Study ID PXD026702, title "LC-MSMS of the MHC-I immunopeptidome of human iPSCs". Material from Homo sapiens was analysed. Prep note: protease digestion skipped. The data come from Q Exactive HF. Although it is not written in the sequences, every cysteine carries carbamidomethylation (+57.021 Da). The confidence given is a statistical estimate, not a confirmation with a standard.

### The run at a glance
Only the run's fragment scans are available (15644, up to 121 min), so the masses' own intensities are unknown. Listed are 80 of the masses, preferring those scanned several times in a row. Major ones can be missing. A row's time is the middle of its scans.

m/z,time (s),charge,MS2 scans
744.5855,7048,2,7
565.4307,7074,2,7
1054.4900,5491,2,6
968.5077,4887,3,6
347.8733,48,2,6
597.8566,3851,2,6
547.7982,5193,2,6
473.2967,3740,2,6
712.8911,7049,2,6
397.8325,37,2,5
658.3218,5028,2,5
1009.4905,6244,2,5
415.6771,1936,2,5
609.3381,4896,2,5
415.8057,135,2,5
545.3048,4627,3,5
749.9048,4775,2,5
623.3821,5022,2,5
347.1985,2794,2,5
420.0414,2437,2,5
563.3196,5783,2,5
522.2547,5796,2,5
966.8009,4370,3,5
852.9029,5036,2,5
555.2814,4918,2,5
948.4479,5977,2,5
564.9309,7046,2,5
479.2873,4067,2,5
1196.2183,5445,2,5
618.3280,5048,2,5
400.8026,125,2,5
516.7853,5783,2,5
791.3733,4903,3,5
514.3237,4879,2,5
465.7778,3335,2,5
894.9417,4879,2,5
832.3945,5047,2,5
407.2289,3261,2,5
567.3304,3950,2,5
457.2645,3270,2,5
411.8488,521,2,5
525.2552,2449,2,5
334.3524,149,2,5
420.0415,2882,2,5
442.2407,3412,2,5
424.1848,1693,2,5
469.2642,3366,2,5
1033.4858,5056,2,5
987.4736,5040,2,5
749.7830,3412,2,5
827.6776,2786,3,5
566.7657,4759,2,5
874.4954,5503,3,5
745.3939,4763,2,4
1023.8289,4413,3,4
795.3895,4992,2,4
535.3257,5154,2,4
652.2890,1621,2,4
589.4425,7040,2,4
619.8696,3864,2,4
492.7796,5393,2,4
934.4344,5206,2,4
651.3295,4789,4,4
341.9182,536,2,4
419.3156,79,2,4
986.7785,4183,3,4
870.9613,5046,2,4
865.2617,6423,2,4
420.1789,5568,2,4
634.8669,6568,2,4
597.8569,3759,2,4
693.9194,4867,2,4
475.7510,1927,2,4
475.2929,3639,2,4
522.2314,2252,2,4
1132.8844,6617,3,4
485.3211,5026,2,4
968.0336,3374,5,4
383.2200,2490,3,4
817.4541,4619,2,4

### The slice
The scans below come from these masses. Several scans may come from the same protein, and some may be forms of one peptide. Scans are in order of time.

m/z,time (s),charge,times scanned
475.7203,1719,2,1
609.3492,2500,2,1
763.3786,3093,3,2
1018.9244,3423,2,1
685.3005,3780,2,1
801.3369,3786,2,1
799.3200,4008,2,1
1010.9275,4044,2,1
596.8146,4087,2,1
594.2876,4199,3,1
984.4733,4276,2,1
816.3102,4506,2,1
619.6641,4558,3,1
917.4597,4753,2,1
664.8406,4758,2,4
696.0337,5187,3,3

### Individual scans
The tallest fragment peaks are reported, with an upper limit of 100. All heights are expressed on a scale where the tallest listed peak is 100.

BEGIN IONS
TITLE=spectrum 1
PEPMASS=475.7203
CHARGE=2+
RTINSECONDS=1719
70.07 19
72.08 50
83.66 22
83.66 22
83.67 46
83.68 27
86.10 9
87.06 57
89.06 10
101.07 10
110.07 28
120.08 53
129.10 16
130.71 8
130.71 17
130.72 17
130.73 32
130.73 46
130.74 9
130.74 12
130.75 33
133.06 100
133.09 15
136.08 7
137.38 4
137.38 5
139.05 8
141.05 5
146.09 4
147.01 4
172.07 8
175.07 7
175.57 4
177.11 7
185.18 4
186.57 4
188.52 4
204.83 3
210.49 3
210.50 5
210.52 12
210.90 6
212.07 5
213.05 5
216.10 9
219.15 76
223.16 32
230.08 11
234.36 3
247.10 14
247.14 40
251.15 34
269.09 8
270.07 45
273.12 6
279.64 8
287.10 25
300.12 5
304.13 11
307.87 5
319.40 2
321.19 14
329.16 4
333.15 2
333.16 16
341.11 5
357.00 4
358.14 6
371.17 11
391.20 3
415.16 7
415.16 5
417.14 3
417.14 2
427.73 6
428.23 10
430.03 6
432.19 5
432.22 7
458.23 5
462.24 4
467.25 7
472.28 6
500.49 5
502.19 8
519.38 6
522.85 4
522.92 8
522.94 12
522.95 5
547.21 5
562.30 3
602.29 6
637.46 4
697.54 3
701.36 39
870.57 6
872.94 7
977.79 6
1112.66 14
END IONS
Peak identities:
y(1) 133.06
y(2) 247.10
y(3) 304.13
y(5) 432.19
b(2) 247.14
b(4) 432.22
y(2)-NH3 230.08
y(3)-NH3 287.10
y(4)-NH3 358.14
y(5)-NH3 415.16
y(6)-NH3 502.19
a(2) 219.15
internal SGA 216.10
internal GQS 273.12
internal FGQ 333.16
immonium V 72.08
immonium N 87.06
immonium Q 101.07
immonium F 120.08
Top hit: VFGQSGAGNN (confidence 99%)

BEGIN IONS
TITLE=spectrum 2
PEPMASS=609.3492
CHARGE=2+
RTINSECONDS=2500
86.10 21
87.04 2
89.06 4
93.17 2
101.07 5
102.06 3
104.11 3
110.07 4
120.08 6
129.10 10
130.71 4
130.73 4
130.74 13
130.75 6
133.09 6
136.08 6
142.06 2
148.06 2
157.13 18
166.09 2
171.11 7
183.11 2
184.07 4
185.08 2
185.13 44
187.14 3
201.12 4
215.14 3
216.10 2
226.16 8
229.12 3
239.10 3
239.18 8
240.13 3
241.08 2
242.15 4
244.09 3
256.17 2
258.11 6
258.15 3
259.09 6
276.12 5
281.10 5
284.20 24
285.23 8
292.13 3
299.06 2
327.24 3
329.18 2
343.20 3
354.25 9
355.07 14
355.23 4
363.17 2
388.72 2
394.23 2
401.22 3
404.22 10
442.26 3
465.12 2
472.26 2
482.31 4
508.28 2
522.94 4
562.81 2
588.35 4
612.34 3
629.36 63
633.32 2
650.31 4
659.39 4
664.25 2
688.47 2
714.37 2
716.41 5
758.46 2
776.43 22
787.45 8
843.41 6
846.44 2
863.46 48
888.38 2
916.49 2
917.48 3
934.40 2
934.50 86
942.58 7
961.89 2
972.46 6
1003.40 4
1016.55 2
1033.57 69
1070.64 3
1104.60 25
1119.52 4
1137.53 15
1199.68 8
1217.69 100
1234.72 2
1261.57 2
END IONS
Peak identities:
y(1) 148.06
y(2) 276.12
y(3) 404.22
y(5) 629.36
y(6) 776.43
y(6)^2 388.72
y(7) 863.46
y(8) 934.50
y(9) 1033.57
y(10) 1104.60
b(2) 185.13
b(3) 284.20
b(4) 355.23
b(5) 442.26
b(9) 942.58
b(10) 1070.64
y(2)-H2O 258.11
y(2)-NH3 259.09
y(5)-NH3 612.34
y(7)-NH3 846.44
y(8)-H2O 916.49
y(8)-NH3 917.48
y(9)-NH3 1016.55
y(9)-H2O^2 508.28
a(2) 157.13
a(4) 327.24
p 1217.69
internal AV 171.11
internal PK 226.16
internal VAS-H2O 240.13
internal AVA 242.15
internal VAS 258.15
internal AVAS 329.18
internal PKK 354.25
internal PKKQ 482.31
immonium L/I 86.10
immonium Q 101.07
immonium E 102.06
immonium F 120.08
Top hit: LAVASFPKKQE (confidence 99%)

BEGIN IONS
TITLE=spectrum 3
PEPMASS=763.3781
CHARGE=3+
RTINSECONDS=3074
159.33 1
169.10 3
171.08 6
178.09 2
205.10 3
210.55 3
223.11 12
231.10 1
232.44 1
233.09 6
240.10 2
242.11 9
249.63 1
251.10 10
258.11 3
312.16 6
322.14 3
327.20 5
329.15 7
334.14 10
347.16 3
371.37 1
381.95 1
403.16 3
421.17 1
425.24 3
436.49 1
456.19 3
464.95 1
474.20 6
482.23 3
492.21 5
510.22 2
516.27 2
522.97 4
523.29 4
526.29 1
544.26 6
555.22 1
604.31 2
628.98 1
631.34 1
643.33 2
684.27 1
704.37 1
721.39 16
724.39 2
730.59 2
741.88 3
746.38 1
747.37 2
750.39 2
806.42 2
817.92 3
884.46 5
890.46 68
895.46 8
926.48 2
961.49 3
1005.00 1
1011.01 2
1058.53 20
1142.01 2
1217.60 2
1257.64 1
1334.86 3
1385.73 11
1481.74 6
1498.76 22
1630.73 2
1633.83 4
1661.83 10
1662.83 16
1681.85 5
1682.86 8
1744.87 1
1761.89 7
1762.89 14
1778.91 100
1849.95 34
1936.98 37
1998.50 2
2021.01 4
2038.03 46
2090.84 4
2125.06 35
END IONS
Peak identities:
y(4) 523.29
y(6) 721.39
y(7) 884.46
y(15) 1681.85
y(16) 1778.91
y(17) 1849.95
y(18) 1936.98
y(19) 2038.03
y(20) 2125.06
b(2) 251.10
b(5) 510.22
y(6)-NH3 704.37
y(16)-NH3 1761.89
y(19)-NH3 2021.01
y(19)-NH3^2 1011.01
b(2)-H2O 233.09
b(3)-H2O 334.14
b(4)-H2O 421.17
b(5)-H2O 492.21
b(13)-H2O 1257.64
a(2) 223.11
a(5) 482.23
internal AP 169.10
internal GPS 242.11
internal PTK 327.20
internal STSA 347.16
internal PTKNY 604.31
y(15) 13C 1682.86
y(16)-NH3 13C 1762.89
Top hit: YSTSAPAISRGPSEYPTKNYV (confidence 90%)

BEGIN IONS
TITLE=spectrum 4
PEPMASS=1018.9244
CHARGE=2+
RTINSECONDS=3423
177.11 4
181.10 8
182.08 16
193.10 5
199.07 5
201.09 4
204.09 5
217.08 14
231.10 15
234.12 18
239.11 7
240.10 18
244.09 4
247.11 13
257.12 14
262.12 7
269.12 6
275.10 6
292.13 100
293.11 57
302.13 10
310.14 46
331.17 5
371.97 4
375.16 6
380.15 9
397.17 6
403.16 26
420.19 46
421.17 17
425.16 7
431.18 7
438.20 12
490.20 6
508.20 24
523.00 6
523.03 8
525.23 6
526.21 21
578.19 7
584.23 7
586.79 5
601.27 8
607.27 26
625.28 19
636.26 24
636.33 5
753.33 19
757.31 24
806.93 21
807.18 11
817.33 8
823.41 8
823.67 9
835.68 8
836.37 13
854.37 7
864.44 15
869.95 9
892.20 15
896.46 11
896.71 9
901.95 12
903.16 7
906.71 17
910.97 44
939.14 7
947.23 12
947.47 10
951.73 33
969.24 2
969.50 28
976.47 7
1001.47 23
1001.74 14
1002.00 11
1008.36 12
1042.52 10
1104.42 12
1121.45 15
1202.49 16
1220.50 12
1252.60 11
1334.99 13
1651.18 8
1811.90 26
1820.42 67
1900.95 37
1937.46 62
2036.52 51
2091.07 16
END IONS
Peak identities:
y(1) 182.08
y(2) 310.14
y(3) 438.20
y(4) 601.27
y(6) 817.33
b(2) 231.10
b(3) 302.13
b(4) 431.18
b(9) 1008.36
b(10) 1121.45
b(11) 1220.50
y(2)-H2O 292.13
y(2)-NH3 293.11
y(3)-H2O 420.19
y(3)-NH3 421.17
y(4)-NH3 584.23
b(10)-NH3 1104.42
b(11)-H2O 1202.49
Top hit: TEAESNM[Oxidation]NDLVSEYQQY (confidence 99%)

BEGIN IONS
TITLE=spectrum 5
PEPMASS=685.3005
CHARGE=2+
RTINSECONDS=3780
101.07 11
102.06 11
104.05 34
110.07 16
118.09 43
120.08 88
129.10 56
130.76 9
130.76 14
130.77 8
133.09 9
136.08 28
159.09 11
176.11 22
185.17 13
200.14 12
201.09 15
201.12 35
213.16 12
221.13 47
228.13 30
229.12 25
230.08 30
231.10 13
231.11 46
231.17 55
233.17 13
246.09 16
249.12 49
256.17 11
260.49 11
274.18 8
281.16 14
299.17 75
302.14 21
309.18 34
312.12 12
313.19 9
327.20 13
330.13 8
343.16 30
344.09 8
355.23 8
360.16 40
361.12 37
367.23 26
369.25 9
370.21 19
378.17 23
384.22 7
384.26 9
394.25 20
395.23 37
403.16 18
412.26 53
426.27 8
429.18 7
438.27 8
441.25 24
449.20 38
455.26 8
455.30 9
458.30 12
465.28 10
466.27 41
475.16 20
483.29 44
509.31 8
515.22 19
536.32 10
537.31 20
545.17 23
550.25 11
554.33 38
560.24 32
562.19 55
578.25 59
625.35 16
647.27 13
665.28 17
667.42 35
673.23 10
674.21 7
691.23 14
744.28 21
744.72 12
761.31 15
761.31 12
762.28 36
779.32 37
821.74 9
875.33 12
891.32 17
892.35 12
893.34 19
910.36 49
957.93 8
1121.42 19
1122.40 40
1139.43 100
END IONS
Peak identities:
y(1) 118.09
y(2) 231.17
b(2) 249.12
b(3) 378.17
b(4) 449.20
b(5) 578.25
b(6) 665.28
b(7) 779.32
b(8) 910.36
b(10) 1139.43
y(2)-H2O 213.16
b(2)-H2O 231.11
b(3)-H2O 360.16
b(5)-H2O 560.24
b(6)-H2O 647.27
b(7)-H2O 761.31
b(8)-H2O 892.35
b(8)-NH3 893.34
b(10)-H2O 1121.42
b(10)-NH3 1122.40
a(2) 221.13
a(5) 550.25
internal TEA 302.14
internal EAE-H2O 312.12
internal EAE 330.13
internal NDL 343.16
internal MND 361.12
internal NMND 475.16
immonium E 102.06
immonium M 104.05
immonium F 120.08
Top hit: FTEAESNMNDLV (confidence 99%)

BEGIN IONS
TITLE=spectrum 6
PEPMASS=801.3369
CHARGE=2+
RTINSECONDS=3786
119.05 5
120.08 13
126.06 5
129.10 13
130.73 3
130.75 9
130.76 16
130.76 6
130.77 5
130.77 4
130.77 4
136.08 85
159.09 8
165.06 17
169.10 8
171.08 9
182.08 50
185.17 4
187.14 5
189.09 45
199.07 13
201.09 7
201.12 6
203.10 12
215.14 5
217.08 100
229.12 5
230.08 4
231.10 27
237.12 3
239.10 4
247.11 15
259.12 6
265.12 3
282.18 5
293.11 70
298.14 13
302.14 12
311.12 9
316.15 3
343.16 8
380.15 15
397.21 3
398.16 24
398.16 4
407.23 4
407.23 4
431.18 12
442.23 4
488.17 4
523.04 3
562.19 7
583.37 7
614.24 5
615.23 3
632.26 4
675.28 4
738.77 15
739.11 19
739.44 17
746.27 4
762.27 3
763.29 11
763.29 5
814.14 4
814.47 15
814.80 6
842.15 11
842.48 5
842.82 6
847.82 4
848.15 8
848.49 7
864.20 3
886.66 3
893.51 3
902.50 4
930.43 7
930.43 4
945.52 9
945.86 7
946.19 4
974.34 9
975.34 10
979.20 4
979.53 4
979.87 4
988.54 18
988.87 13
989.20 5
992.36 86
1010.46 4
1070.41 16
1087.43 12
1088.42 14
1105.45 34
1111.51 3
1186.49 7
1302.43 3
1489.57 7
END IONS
Relative to scan 4, this peptide measures about 435.17 Da lighter. Recurring here: that scan's b(2), b(3), b(4) and y(1).
Peak identities:
y(1) 182.08
y(2) 311.12
y(3) 398.16
b(2) 231.10
b(3) 302.14
b(4) 431.18
b(6) 632.26
b(7) 763.29
b(9) 992.36
b(10) 1105.45
y(2)-H2O 293.11
y(3)-H2O 380.15
b(6)-H2O 614.24
b(6)-NH3 615.23
b(7)-NH3 746.27
b(9)-NH3 975.34
b(10)-H2O 1087.43
b(10)-NH3 1088.42
a(2) 203.10
internal ES-CO 189.09
internal ES-H2O 199.07
internal EA 201.09
internal DL-CO 201.12
internal ES 217.08
internal DL 229.12
internal ND 230.08
internal VSE-H2O 298.14
internal VSE 316.15
internal NDL 343.16
internal NDLV 442.23
immonium Y 136.08
Top hit: TEAESNMNDLVSEY (confidence 99%)

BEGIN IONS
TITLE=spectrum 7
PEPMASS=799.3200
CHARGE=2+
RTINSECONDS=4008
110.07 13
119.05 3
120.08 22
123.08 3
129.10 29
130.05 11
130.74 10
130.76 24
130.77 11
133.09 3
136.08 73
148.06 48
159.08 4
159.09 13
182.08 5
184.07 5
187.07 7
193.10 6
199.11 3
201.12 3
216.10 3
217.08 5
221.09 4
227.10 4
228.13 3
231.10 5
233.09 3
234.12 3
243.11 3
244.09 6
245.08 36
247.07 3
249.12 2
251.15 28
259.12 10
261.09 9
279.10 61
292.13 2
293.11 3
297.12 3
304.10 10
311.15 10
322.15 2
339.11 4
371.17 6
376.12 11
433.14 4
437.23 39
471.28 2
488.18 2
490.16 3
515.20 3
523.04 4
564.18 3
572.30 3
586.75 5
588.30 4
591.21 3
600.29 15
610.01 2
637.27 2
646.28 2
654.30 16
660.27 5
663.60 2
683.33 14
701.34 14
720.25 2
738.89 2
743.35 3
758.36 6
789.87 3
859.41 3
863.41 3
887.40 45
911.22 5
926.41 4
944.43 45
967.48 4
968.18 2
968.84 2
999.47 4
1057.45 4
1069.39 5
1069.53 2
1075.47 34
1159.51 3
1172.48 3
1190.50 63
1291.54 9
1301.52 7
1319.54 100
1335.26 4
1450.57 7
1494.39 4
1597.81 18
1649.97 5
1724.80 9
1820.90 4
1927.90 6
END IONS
Peak identities:
y(1) 148.06
y(2) 279.10
b(2) 251.15
b(3) 437.23
b(4) 600.29
b(5) 701.34
b(6) 758.36
b(7) 887.40
b(8) 944.43
b(9) 1075.47
b(10) 1190.50
b(11) 1319.54
b(11)^2 660.27
b(12) 1450.57
y(1)-H2O 130.05
y(2)-H2O 261.09
b(5)-H2O 683.33
b(8)-H2O 926.41
b(9)-H2O 1057.45
b(10)-H2O 1172.48
b(10)-H2O^2 586.75
b(11)-H2O 1301.52
a(4) 572.30
a(7) 859.41
a(11) 1291.54
internal TG 159.08
internal GE 187.07
internal DE-CO 217.08
internal GEG 244.09
internal DE 245.08
internal MD 247.07
internal GMD 304.10
internal MDE 376.12
internal EGMD 433.14
immonium H 110.07
immonium Y 136.08
immonium W 159.09
Top hit: LHWYTGEGMDEME (confidence 99%)

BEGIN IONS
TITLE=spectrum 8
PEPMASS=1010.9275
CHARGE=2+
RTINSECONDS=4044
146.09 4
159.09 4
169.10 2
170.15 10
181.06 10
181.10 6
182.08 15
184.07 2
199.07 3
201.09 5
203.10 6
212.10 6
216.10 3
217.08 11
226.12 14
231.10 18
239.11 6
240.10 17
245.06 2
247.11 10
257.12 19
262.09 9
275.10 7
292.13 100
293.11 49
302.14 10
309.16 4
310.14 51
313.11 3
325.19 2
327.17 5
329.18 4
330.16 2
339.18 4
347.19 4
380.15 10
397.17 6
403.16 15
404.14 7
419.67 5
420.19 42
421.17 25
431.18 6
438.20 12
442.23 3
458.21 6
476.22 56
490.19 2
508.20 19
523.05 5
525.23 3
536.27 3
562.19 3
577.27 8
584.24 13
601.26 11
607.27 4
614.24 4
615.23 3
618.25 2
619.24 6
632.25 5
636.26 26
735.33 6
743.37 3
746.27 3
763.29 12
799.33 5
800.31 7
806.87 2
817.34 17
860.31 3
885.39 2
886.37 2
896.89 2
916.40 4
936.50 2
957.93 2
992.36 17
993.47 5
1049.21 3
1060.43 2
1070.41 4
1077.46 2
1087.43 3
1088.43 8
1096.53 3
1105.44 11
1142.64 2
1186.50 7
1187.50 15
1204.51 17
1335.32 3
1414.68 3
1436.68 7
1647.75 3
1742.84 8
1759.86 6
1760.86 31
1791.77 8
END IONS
Relative to scan 4, the neutral mass is about 15.99 Da lighter. The peaks in common include scan 4's b(2), b(3), b(4), y(1), y(2), y(3), y(4) and y(6). Shifted by that mass: scan 4's b(9) to 992.36, b(10) to 1105.44, b(11) to 1204.51.
Peak identities:
y(1) 182.08
y(2) 310.14
y(3) 438.20
y(4) 601.26
y(6) 817.34
y(7) 916.40
b(2) 231.10
b(3) 302.14
b(4) 431.18
b(6) 632.25
b(7) 763.29
b(9) 992.36
b(10) 1105.44
b(11) 1204.51
y(2)-H2O 292.13
y(2)-NH3 293.11
y(3)-H2O 420.19
y(3)-NH3 421.17
y(4)-NH3 584.24
y(6)-H2O 799.33
y(6)-NH3 800.31
b(6)-H2O 614.24
b(6)-NH3 615.23
b(7)-NH3 746.27
b(8)-NH3 860.31
b(10)-H2O 1087.43
b(10)-NH3 1088.43
b(11)-H2O 1186.50
b(11)-NH3 1187.50
a(2) 203.10
internal SEY 380.15
internal NDLV 442.23
internal SEYQ 508.20
Top hit: TEAESNMNDLVSEYQQY (confidence 99%)

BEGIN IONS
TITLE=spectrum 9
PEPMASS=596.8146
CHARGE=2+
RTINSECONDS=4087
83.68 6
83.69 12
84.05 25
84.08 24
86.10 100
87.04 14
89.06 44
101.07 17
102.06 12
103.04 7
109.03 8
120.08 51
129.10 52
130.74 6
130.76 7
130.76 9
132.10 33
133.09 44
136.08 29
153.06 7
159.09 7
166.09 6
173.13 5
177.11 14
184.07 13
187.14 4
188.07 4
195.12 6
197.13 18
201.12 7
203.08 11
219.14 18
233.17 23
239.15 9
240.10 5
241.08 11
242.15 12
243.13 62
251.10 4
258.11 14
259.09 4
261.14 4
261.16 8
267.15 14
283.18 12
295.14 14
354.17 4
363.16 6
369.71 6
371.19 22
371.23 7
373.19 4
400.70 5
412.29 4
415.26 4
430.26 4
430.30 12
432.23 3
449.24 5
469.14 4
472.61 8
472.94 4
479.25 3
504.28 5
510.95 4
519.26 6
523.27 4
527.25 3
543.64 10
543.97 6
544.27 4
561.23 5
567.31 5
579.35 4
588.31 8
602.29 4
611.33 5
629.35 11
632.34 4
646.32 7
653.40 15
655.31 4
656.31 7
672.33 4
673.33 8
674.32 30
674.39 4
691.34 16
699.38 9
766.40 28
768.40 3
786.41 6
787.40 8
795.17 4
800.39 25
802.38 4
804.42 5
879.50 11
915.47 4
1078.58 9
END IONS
Peak identities:
y(1) 132.10
y(2) 261.14
b(2) 261.16
b(4) 432.23
b(5) 519.26
b(7) 691.34
b(8) 804.42
y(2)-H2O 243.13
y(3)-H2O 371.19
b(6)-H2O 602.29
b(7)-H2O 673.33
b(7)-NH3 674.32
b(8)-H2O 786.41
b(8)-NH3 787.40
b(9)-NH3 915.47
a(2) 233.17
p-NH3^2 588.31
immonium E-H2O 84.05
immonium L/I 86.10
immonium Q 101.07
immonium E 102.06
immonium F 120.08
Top hit: FIGNSTAIQEL (confidence 99%)

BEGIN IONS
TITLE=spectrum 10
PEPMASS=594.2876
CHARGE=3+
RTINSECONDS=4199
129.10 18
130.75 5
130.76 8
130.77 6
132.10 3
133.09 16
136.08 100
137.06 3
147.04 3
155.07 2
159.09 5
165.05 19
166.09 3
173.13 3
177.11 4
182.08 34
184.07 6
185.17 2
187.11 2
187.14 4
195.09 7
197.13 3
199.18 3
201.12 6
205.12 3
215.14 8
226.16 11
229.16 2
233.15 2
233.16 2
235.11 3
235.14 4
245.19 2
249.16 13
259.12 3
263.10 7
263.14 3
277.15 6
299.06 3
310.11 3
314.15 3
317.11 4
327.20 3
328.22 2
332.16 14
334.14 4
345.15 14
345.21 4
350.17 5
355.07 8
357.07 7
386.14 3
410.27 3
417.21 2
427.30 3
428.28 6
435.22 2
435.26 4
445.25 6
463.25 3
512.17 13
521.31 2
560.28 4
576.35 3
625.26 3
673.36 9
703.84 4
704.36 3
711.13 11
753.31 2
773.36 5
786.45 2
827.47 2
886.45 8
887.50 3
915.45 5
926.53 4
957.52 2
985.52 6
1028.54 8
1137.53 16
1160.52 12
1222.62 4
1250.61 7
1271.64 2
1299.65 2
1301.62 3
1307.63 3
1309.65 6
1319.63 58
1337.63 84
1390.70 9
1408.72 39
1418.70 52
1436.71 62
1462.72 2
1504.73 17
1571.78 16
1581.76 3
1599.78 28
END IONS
Peak identities:
y(1) 182.08
y(2) 345.15
y(7) 915.45
y(8) 1028.54
b(2) 195.09
b(3) 310.11
b(5) 512.17
b(6) 625.26
b(7) 753.31
b(10) 1137.53
b(11) 1250.61
b(12) 1337.63
b(13) 1436.71
b(14) 1599.78
b(12)-H2O 1319.63
b(13)-H2O 1418.70
b(14)-H2O 1581.76
a(11) 1222.62
a(12) 1309.65
a(13) 1408.72
a(14) 1571.78
internal IS-CO 173.13
internal SV 187.11
internal IS 201.12
internal VY-CO 235.14
internal VY 263.14
internal SVY-H2O 332.16
internal SVY 350.17
internal ISVY 463.25
immonium Y 136.08
Top hit: HGDSDLQLDRISVYY (confidence 99%)

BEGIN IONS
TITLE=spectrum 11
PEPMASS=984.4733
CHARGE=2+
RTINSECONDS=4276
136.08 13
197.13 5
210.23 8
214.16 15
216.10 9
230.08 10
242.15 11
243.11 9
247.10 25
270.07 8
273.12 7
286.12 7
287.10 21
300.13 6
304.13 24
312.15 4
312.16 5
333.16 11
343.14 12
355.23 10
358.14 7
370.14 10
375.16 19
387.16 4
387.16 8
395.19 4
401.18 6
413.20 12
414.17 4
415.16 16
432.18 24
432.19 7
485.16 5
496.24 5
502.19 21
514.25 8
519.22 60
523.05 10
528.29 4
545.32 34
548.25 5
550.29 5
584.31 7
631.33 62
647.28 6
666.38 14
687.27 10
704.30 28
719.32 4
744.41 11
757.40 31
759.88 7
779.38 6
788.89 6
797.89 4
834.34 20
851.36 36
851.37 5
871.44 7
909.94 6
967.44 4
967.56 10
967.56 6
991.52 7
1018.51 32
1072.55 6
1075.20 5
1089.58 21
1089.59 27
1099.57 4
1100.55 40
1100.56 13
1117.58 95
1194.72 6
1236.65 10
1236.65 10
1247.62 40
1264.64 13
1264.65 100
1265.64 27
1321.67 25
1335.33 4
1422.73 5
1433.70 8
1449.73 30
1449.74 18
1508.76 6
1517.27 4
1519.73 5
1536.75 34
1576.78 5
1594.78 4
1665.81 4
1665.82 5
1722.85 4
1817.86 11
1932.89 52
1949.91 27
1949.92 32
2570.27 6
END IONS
Against scan 1, the neutral mass is about 1017.51 Da heavier. Recurring here: scan 1's y(2), y(3) and y(5). Moved by the same mass: scan 1's b(2) to 1264.65 (b(10) here), b(4) to 1449.73 (b(12) here).
Peak identities:
y(2) 247.10
y(3) 304.13
y(4) 375.16
y(5) 432.18
y(6) 519.22
y(7) 647.28
y(8) 704.30
y(9) 851.37
b(2) 242.15
b(4) 545.32
b(6) 757.40
b(7) 871.44
b(8) 1018.51
b(9) 1117.58
b(10) 1264.65
b(11) 1321.67
b(12) 1449.73
b(13) 1536.75
y(2)-NH3 230.08
y(3)-H2O 286.12
y(3)-NH3 287.10
y(4)-NH3 358.14
y(5)-NH3 415.16
y(6)-NH3 502.19
y(8)-NH3 687.27
y(9)-NH3 834.34
b(4)-NH3 528.29
b(9)-H2O 1099.57
b(9)-NH3 1100.55
b(9)-H2O^2 550.29
b(10)-NH3 1247.62
b(13)-NH3 1519.73
b(13)-H2O^2 759.88
b(17)-H2O 1817.86
a(2) 214.16
a(9) 1089.59
a(10) 1236.65
a(13) 1508.76
internal QS 216.10
internal AGN 243.11
internal GQS 273.12
internal GAGN 300.13
internal FGQ 333.16
b(10) 13C 1265.64
Top hit: QIFRPDNFVFGQSGAGNN (confidence 99%)

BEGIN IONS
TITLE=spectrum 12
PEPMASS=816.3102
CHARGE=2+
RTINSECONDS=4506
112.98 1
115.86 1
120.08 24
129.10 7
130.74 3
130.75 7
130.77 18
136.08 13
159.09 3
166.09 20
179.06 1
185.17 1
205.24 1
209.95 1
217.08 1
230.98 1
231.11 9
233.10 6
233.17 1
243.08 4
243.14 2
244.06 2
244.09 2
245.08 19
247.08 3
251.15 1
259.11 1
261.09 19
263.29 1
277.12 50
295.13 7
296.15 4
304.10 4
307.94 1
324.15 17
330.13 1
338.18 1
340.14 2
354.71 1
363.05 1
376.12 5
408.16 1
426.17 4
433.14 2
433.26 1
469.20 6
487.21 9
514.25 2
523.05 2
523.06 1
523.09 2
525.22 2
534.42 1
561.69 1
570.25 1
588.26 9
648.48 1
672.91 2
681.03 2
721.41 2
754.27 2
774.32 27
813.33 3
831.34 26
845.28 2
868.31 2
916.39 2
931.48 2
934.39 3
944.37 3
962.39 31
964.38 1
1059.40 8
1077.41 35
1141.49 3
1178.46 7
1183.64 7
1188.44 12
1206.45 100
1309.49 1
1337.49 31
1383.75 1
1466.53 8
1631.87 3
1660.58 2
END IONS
Peak identities:
y(1) 166.09
y(2) 295.13
y(3) 426.17
b(2) 324.15
b(3) 487.21
b(4) 588.26
b(6) 774.32
b(7) 831.34
b(8) 962.39
b(9) 1077.41
b(10) 1206.45
b(11) 1337.49
b(12) 1466.53
y(2)-H2O 277.12
y(3)-H2O 408.16
b(3)-H2O 469.20
b(4)-H2O 570.25
b(7)-H2O 813.33
b(8)-H2O 944.37
b(9)-H2O 1059.40
b(10)-H2O 1188.44
a(2) 296.15
a(8) 934.39
a(10) 1178.46
internal DE-CO 217.08
internal EM-CO 233.10
internal EM-H2O 243.08
internal GEG 244.09
internal DE 245.08
internal MD 247.08
internal EM 261.09
internal GMD 304.10
internal MDE 376.12
internal EGMD 433.14
immonium F 120.08
immonium Y 136.08
immonium W 159.09
Top hit: HWYTGEGMDEMEF (confidence 99%)

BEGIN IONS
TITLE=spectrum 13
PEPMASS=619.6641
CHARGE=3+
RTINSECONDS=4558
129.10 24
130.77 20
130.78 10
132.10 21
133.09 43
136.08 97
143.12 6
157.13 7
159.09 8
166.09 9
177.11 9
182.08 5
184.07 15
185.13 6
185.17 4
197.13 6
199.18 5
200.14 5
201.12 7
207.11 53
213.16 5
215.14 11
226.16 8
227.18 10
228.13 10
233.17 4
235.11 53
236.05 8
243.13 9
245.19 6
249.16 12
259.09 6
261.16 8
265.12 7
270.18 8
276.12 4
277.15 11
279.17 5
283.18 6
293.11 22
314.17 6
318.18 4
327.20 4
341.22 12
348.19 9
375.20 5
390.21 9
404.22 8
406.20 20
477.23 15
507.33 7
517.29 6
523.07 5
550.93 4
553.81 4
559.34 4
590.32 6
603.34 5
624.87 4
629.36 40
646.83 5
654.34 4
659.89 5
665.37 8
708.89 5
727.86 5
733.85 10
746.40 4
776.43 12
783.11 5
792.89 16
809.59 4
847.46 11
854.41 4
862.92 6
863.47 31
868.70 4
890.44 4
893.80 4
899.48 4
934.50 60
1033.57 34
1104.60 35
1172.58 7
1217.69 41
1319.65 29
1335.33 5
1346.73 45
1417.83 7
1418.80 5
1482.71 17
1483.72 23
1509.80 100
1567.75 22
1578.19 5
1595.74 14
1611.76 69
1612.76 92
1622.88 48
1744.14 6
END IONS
Against scan 2, the neutral mass is about 639.29 Da heavier. Recurring here: scan 2's y(2), y(3), y(5), y(6), y(7), y(8), y(9) and y(10).
Peak identities:
y(2) 276.12
y(3) 404.22
y(5) 629.36
y(6) 776.43
y(7) 863.47
y(8) 934.50
y(9) 1033.57
y(9)^2 517.29
y(10) 1104.60
y(11) 1217.69
y(12) 1346.73
y(13) 1509.80
y(14) 1622.88
y(15)^2 847.46
b(2) 235.11
b(3) 348.19
y(2)-NH3 259.09
y(13)-H2O^2 746.40
a(2) 207.11
internal AI-CO 157.13
internal AI 185.13
internal EL-CO 215.14
internal PK 226.16
internal EL 243.13
internal IY-CO 249.16
internal YE-CO 265.12
internal IY 277.15
internal YE 293.11
internal ELA 314.17
internal IYE 406.20
internal AIYE 477.23
immonium Y 136.08
Top hit: YAIYELAVASFPKKQE (confidence 99%)

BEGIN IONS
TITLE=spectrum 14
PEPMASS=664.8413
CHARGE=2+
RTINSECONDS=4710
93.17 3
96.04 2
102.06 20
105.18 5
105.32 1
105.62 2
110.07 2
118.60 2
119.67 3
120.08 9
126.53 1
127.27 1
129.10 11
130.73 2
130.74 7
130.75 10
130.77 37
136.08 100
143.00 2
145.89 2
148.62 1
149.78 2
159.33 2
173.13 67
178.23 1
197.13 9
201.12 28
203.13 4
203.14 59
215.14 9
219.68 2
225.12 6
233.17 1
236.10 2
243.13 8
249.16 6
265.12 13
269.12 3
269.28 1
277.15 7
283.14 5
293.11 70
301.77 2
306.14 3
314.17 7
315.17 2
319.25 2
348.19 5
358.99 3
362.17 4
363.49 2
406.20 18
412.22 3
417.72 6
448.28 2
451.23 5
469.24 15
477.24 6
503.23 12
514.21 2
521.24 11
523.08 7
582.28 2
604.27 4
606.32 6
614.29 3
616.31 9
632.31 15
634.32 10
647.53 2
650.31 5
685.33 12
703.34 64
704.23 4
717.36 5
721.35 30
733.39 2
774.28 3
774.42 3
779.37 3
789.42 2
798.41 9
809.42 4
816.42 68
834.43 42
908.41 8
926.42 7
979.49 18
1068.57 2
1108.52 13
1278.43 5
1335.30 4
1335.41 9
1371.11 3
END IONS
Peak identities:
y(2) 203.14
b(2) 201.12
b(4) 315.17
b(7) 650.31
b(8) 721.35
b(9) 834.43
y(3)-H2O 314.17
y(4)-H2O 477.24
b(6)-H2O 469.24
b(7)-H2O 632.31
b(8)-H2O 703.34
b(9)-H2O 816.42
b(10)-H2O 979.49
b(11)-H2O 1108.52
a(2) 173.13
internal EL-CO 215.14
internal EL-H2O 225.12
internal EL 243.13
internal IY-CO 249.16
internal YE-CO 265.12
internal IY 277.15
internal YE 293.11
internal AYA 306.14
internal YAI 348.19
internal IYE 406.20
immonium E 102.06
immonium Y 136.08
Top hit: TVGGTAYAIYELA (confidence 99%)

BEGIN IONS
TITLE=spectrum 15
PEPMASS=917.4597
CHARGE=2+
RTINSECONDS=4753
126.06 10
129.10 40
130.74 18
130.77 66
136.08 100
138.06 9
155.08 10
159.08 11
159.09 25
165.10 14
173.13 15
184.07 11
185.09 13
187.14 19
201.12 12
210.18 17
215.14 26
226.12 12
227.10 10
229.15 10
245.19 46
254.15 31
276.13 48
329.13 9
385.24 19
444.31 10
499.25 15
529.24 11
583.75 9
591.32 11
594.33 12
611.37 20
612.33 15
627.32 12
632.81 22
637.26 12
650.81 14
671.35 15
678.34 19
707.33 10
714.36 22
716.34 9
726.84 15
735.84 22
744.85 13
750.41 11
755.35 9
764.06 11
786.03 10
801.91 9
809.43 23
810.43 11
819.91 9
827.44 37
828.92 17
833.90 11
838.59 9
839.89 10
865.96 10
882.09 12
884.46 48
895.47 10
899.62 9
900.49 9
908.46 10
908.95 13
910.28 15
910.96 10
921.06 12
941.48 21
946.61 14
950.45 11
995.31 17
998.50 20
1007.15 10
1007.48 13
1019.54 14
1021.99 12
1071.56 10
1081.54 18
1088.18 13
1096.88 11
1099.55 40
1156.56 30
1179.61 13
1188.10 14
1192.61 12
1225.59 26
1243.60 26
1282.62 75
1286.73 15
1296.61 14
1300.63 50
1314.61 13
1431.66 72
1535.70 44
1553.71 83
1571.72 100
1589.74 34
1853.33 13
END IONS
Peak identities:
y(2) 245.19
y(6) 591.32
y(7) 678.34
y(11) 950.45
y(12) 1007.48
b(2) 276.13
b(5) 627.32
b(6) 714.36
b(7) 827.44
b(8) 884.46
b(9) 941.48
b(10) 998.50
b(11) 1099.55
b(12) 1156.56
b(13) 1243.60
b(14) 1300.63
b(14)^2 650.81
b(15) 1431.66
b(15)^2 716.34
b(16)^2 744.85
b(17) 1589.74
y(4)-H2O 385.24
b(7)-H2O 809.43
b(7)-NH3 810.43
b(11)-H2O 1081.54
b(13)-H2O 1225.59
b(14)-H2O 1282.62
b(15)-H2O^2 707.33
b(16)-H2O^2 735.84
b(17)-H2O 1571.72
a(11) 1071.56
p-H2O^2 908.46
p-NH3^2 908.95
internal GT 159.08
internal SL-CO 173.13
internal LT-CO 187.14
internal SL 201.12
internal LT 215.14
Top hit: FQLTHSLGGGTGSGMGTLL (confidence 99%)

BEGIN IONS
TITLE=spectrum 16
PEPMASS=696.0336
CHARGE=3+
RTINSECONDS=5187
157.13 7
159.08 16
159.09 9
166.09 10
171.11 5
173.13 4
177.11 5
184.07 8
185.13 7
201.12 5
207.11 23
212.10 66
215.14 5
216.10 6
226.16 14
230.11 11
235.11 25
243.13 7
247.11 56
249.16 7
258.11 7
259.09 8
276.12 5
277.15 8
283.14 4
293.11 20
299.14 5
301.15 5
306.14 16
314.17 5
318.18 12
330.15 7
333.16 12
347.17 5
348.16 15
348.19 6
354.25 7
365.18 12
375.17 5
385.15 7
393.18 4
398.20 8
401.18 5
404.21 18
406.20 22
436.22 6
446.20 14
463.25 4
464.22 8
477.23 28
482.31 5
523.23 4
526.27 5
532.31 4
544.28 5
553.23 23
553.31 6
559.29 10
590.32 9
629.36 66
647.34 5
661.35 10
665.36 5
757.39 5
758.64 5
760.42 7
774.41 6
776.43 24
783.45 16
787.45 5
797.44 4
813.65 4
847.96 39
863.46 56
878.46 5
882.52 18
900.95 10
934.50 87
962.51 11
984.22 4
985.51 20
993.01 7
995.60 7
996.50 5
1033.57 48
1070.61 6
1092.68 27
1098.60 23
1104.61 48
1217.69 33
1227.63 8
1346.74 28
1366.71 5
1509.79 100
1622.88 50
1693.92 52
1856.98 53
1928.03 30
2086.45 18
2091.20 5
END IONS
Compared with scan 13, the neutral mass is about 229.11 Da heavier. Shared peaks include scan 13's y(7), y(8), y(9), y(10), y(11), y(12), y(13) and y(14). Moved by the same mass: scan 13's b(2) to 464.22 (b(5) here).
Peak identities:
y(2) 276.12
y(3) 404.21
y(4) 532.31
y(5) 629.36
y(6) 776.43
y(7) 863.46
y(8) 934.50
y(9) 1033.57
y(10) 1104.61
y(11) 1217.69
y(12) 1346.74
y(13) 1509.79
y(14) 1622.88
y(15) 1693.92
y(16) 1856.98
y(17) 1928.03
b(2) 159.08
b(3) 230.11
b(4) 393.18
b(5) 464.22
y(2)-H2O 258.11
y(2)-NH3 259.09
b(3)-H2O 212.10
b(4)-H2O 375.17
b(5)-H2O 446.20
b(6)-H2O 559.29
a(4) 365.18
a(5) 436.22
internal AI-CO 157.13
internal AV 171.11
internal AI 185.13
internal AY-CO 207.11
internal EL-CO 215.14
internal PK 226.16
internal AY 235.11
internal EL 243.13
internal IY-CO 249.16
internal IY 277.15
internal YE 293.11
internal AYA 306.14
internal ELA 314.17
internal YAI 348.19
internal PKK 354.25
internal IYE 406.20
internal AIYE 477.23
internal PKKQ 482.31
Top hit: GTAYAIYELAVASFPKKQE (confidence 99%)

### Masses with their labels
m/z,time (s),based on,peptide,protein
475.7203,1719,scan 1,VFGQSGAGNN,TUBB (or a close relative)
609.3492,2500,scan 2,LAVASFPKKQE,COX7A2
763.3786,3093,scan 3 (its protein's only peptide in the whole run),YSTSAPAISRGPSEYPTKNYV,CLDN6 (rests on one peptide)
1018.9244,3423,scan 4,TEAESNM[Oxidation]NDLVSEYQQY,TUBB (or a close relative)
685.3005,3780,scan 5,FTEAESNMNDLV,TUBB (or a close relative)
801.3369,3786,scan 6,TEAESNMNDLVSEY,TUBB (or a close relative)
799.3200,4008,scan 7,LHWYTGEGMDEME,TUBB (or a close relative)
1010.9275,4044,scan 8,TEAESNMNDLVSEYQQY,TUBB (or a close relative)
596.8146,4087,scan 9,FIGNSTAIQEL,TUBB (or a close relative)
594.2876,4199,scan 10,HGDSDLQLDRISVYY,TUBB
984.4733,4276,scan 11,QIFRPDNFVFGQSGAGNN,TUBB (or a close relative)
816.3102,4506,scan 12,HWYTGEGMDEMEF,TUBB (or a close relative)
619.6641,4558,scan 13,YAIYELAVASFPKKQE,COX7A2
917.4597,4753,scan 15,FQLTHSLGGGTGSGMGTLL,TUBB (or a close relative)
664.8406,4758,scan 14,TVGGTAYAIYELA,COX7A2
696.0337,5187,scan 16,GTAYAIYELAVASFPKKQE,COX7A2

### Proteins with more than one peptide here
- Scans 1, 4, 5, 6, 7, 8, 9, 10, 11, 12 and 15: 10 peptides of Tubulin beta chain (TUBB, P07437). These scans cover residues 37-51, 83-100, 133-151, 367-377 and 395-425 of its 444 residues. 9 of the peptides could also come from a close relative.
- Scans 2, 13, 14 and 16: 4 peptides of Cytochrome c oxidase subunit 7A2, mitochondrial (COX7A2, P14406). These scans cover residues 62-83 of its 83 residues.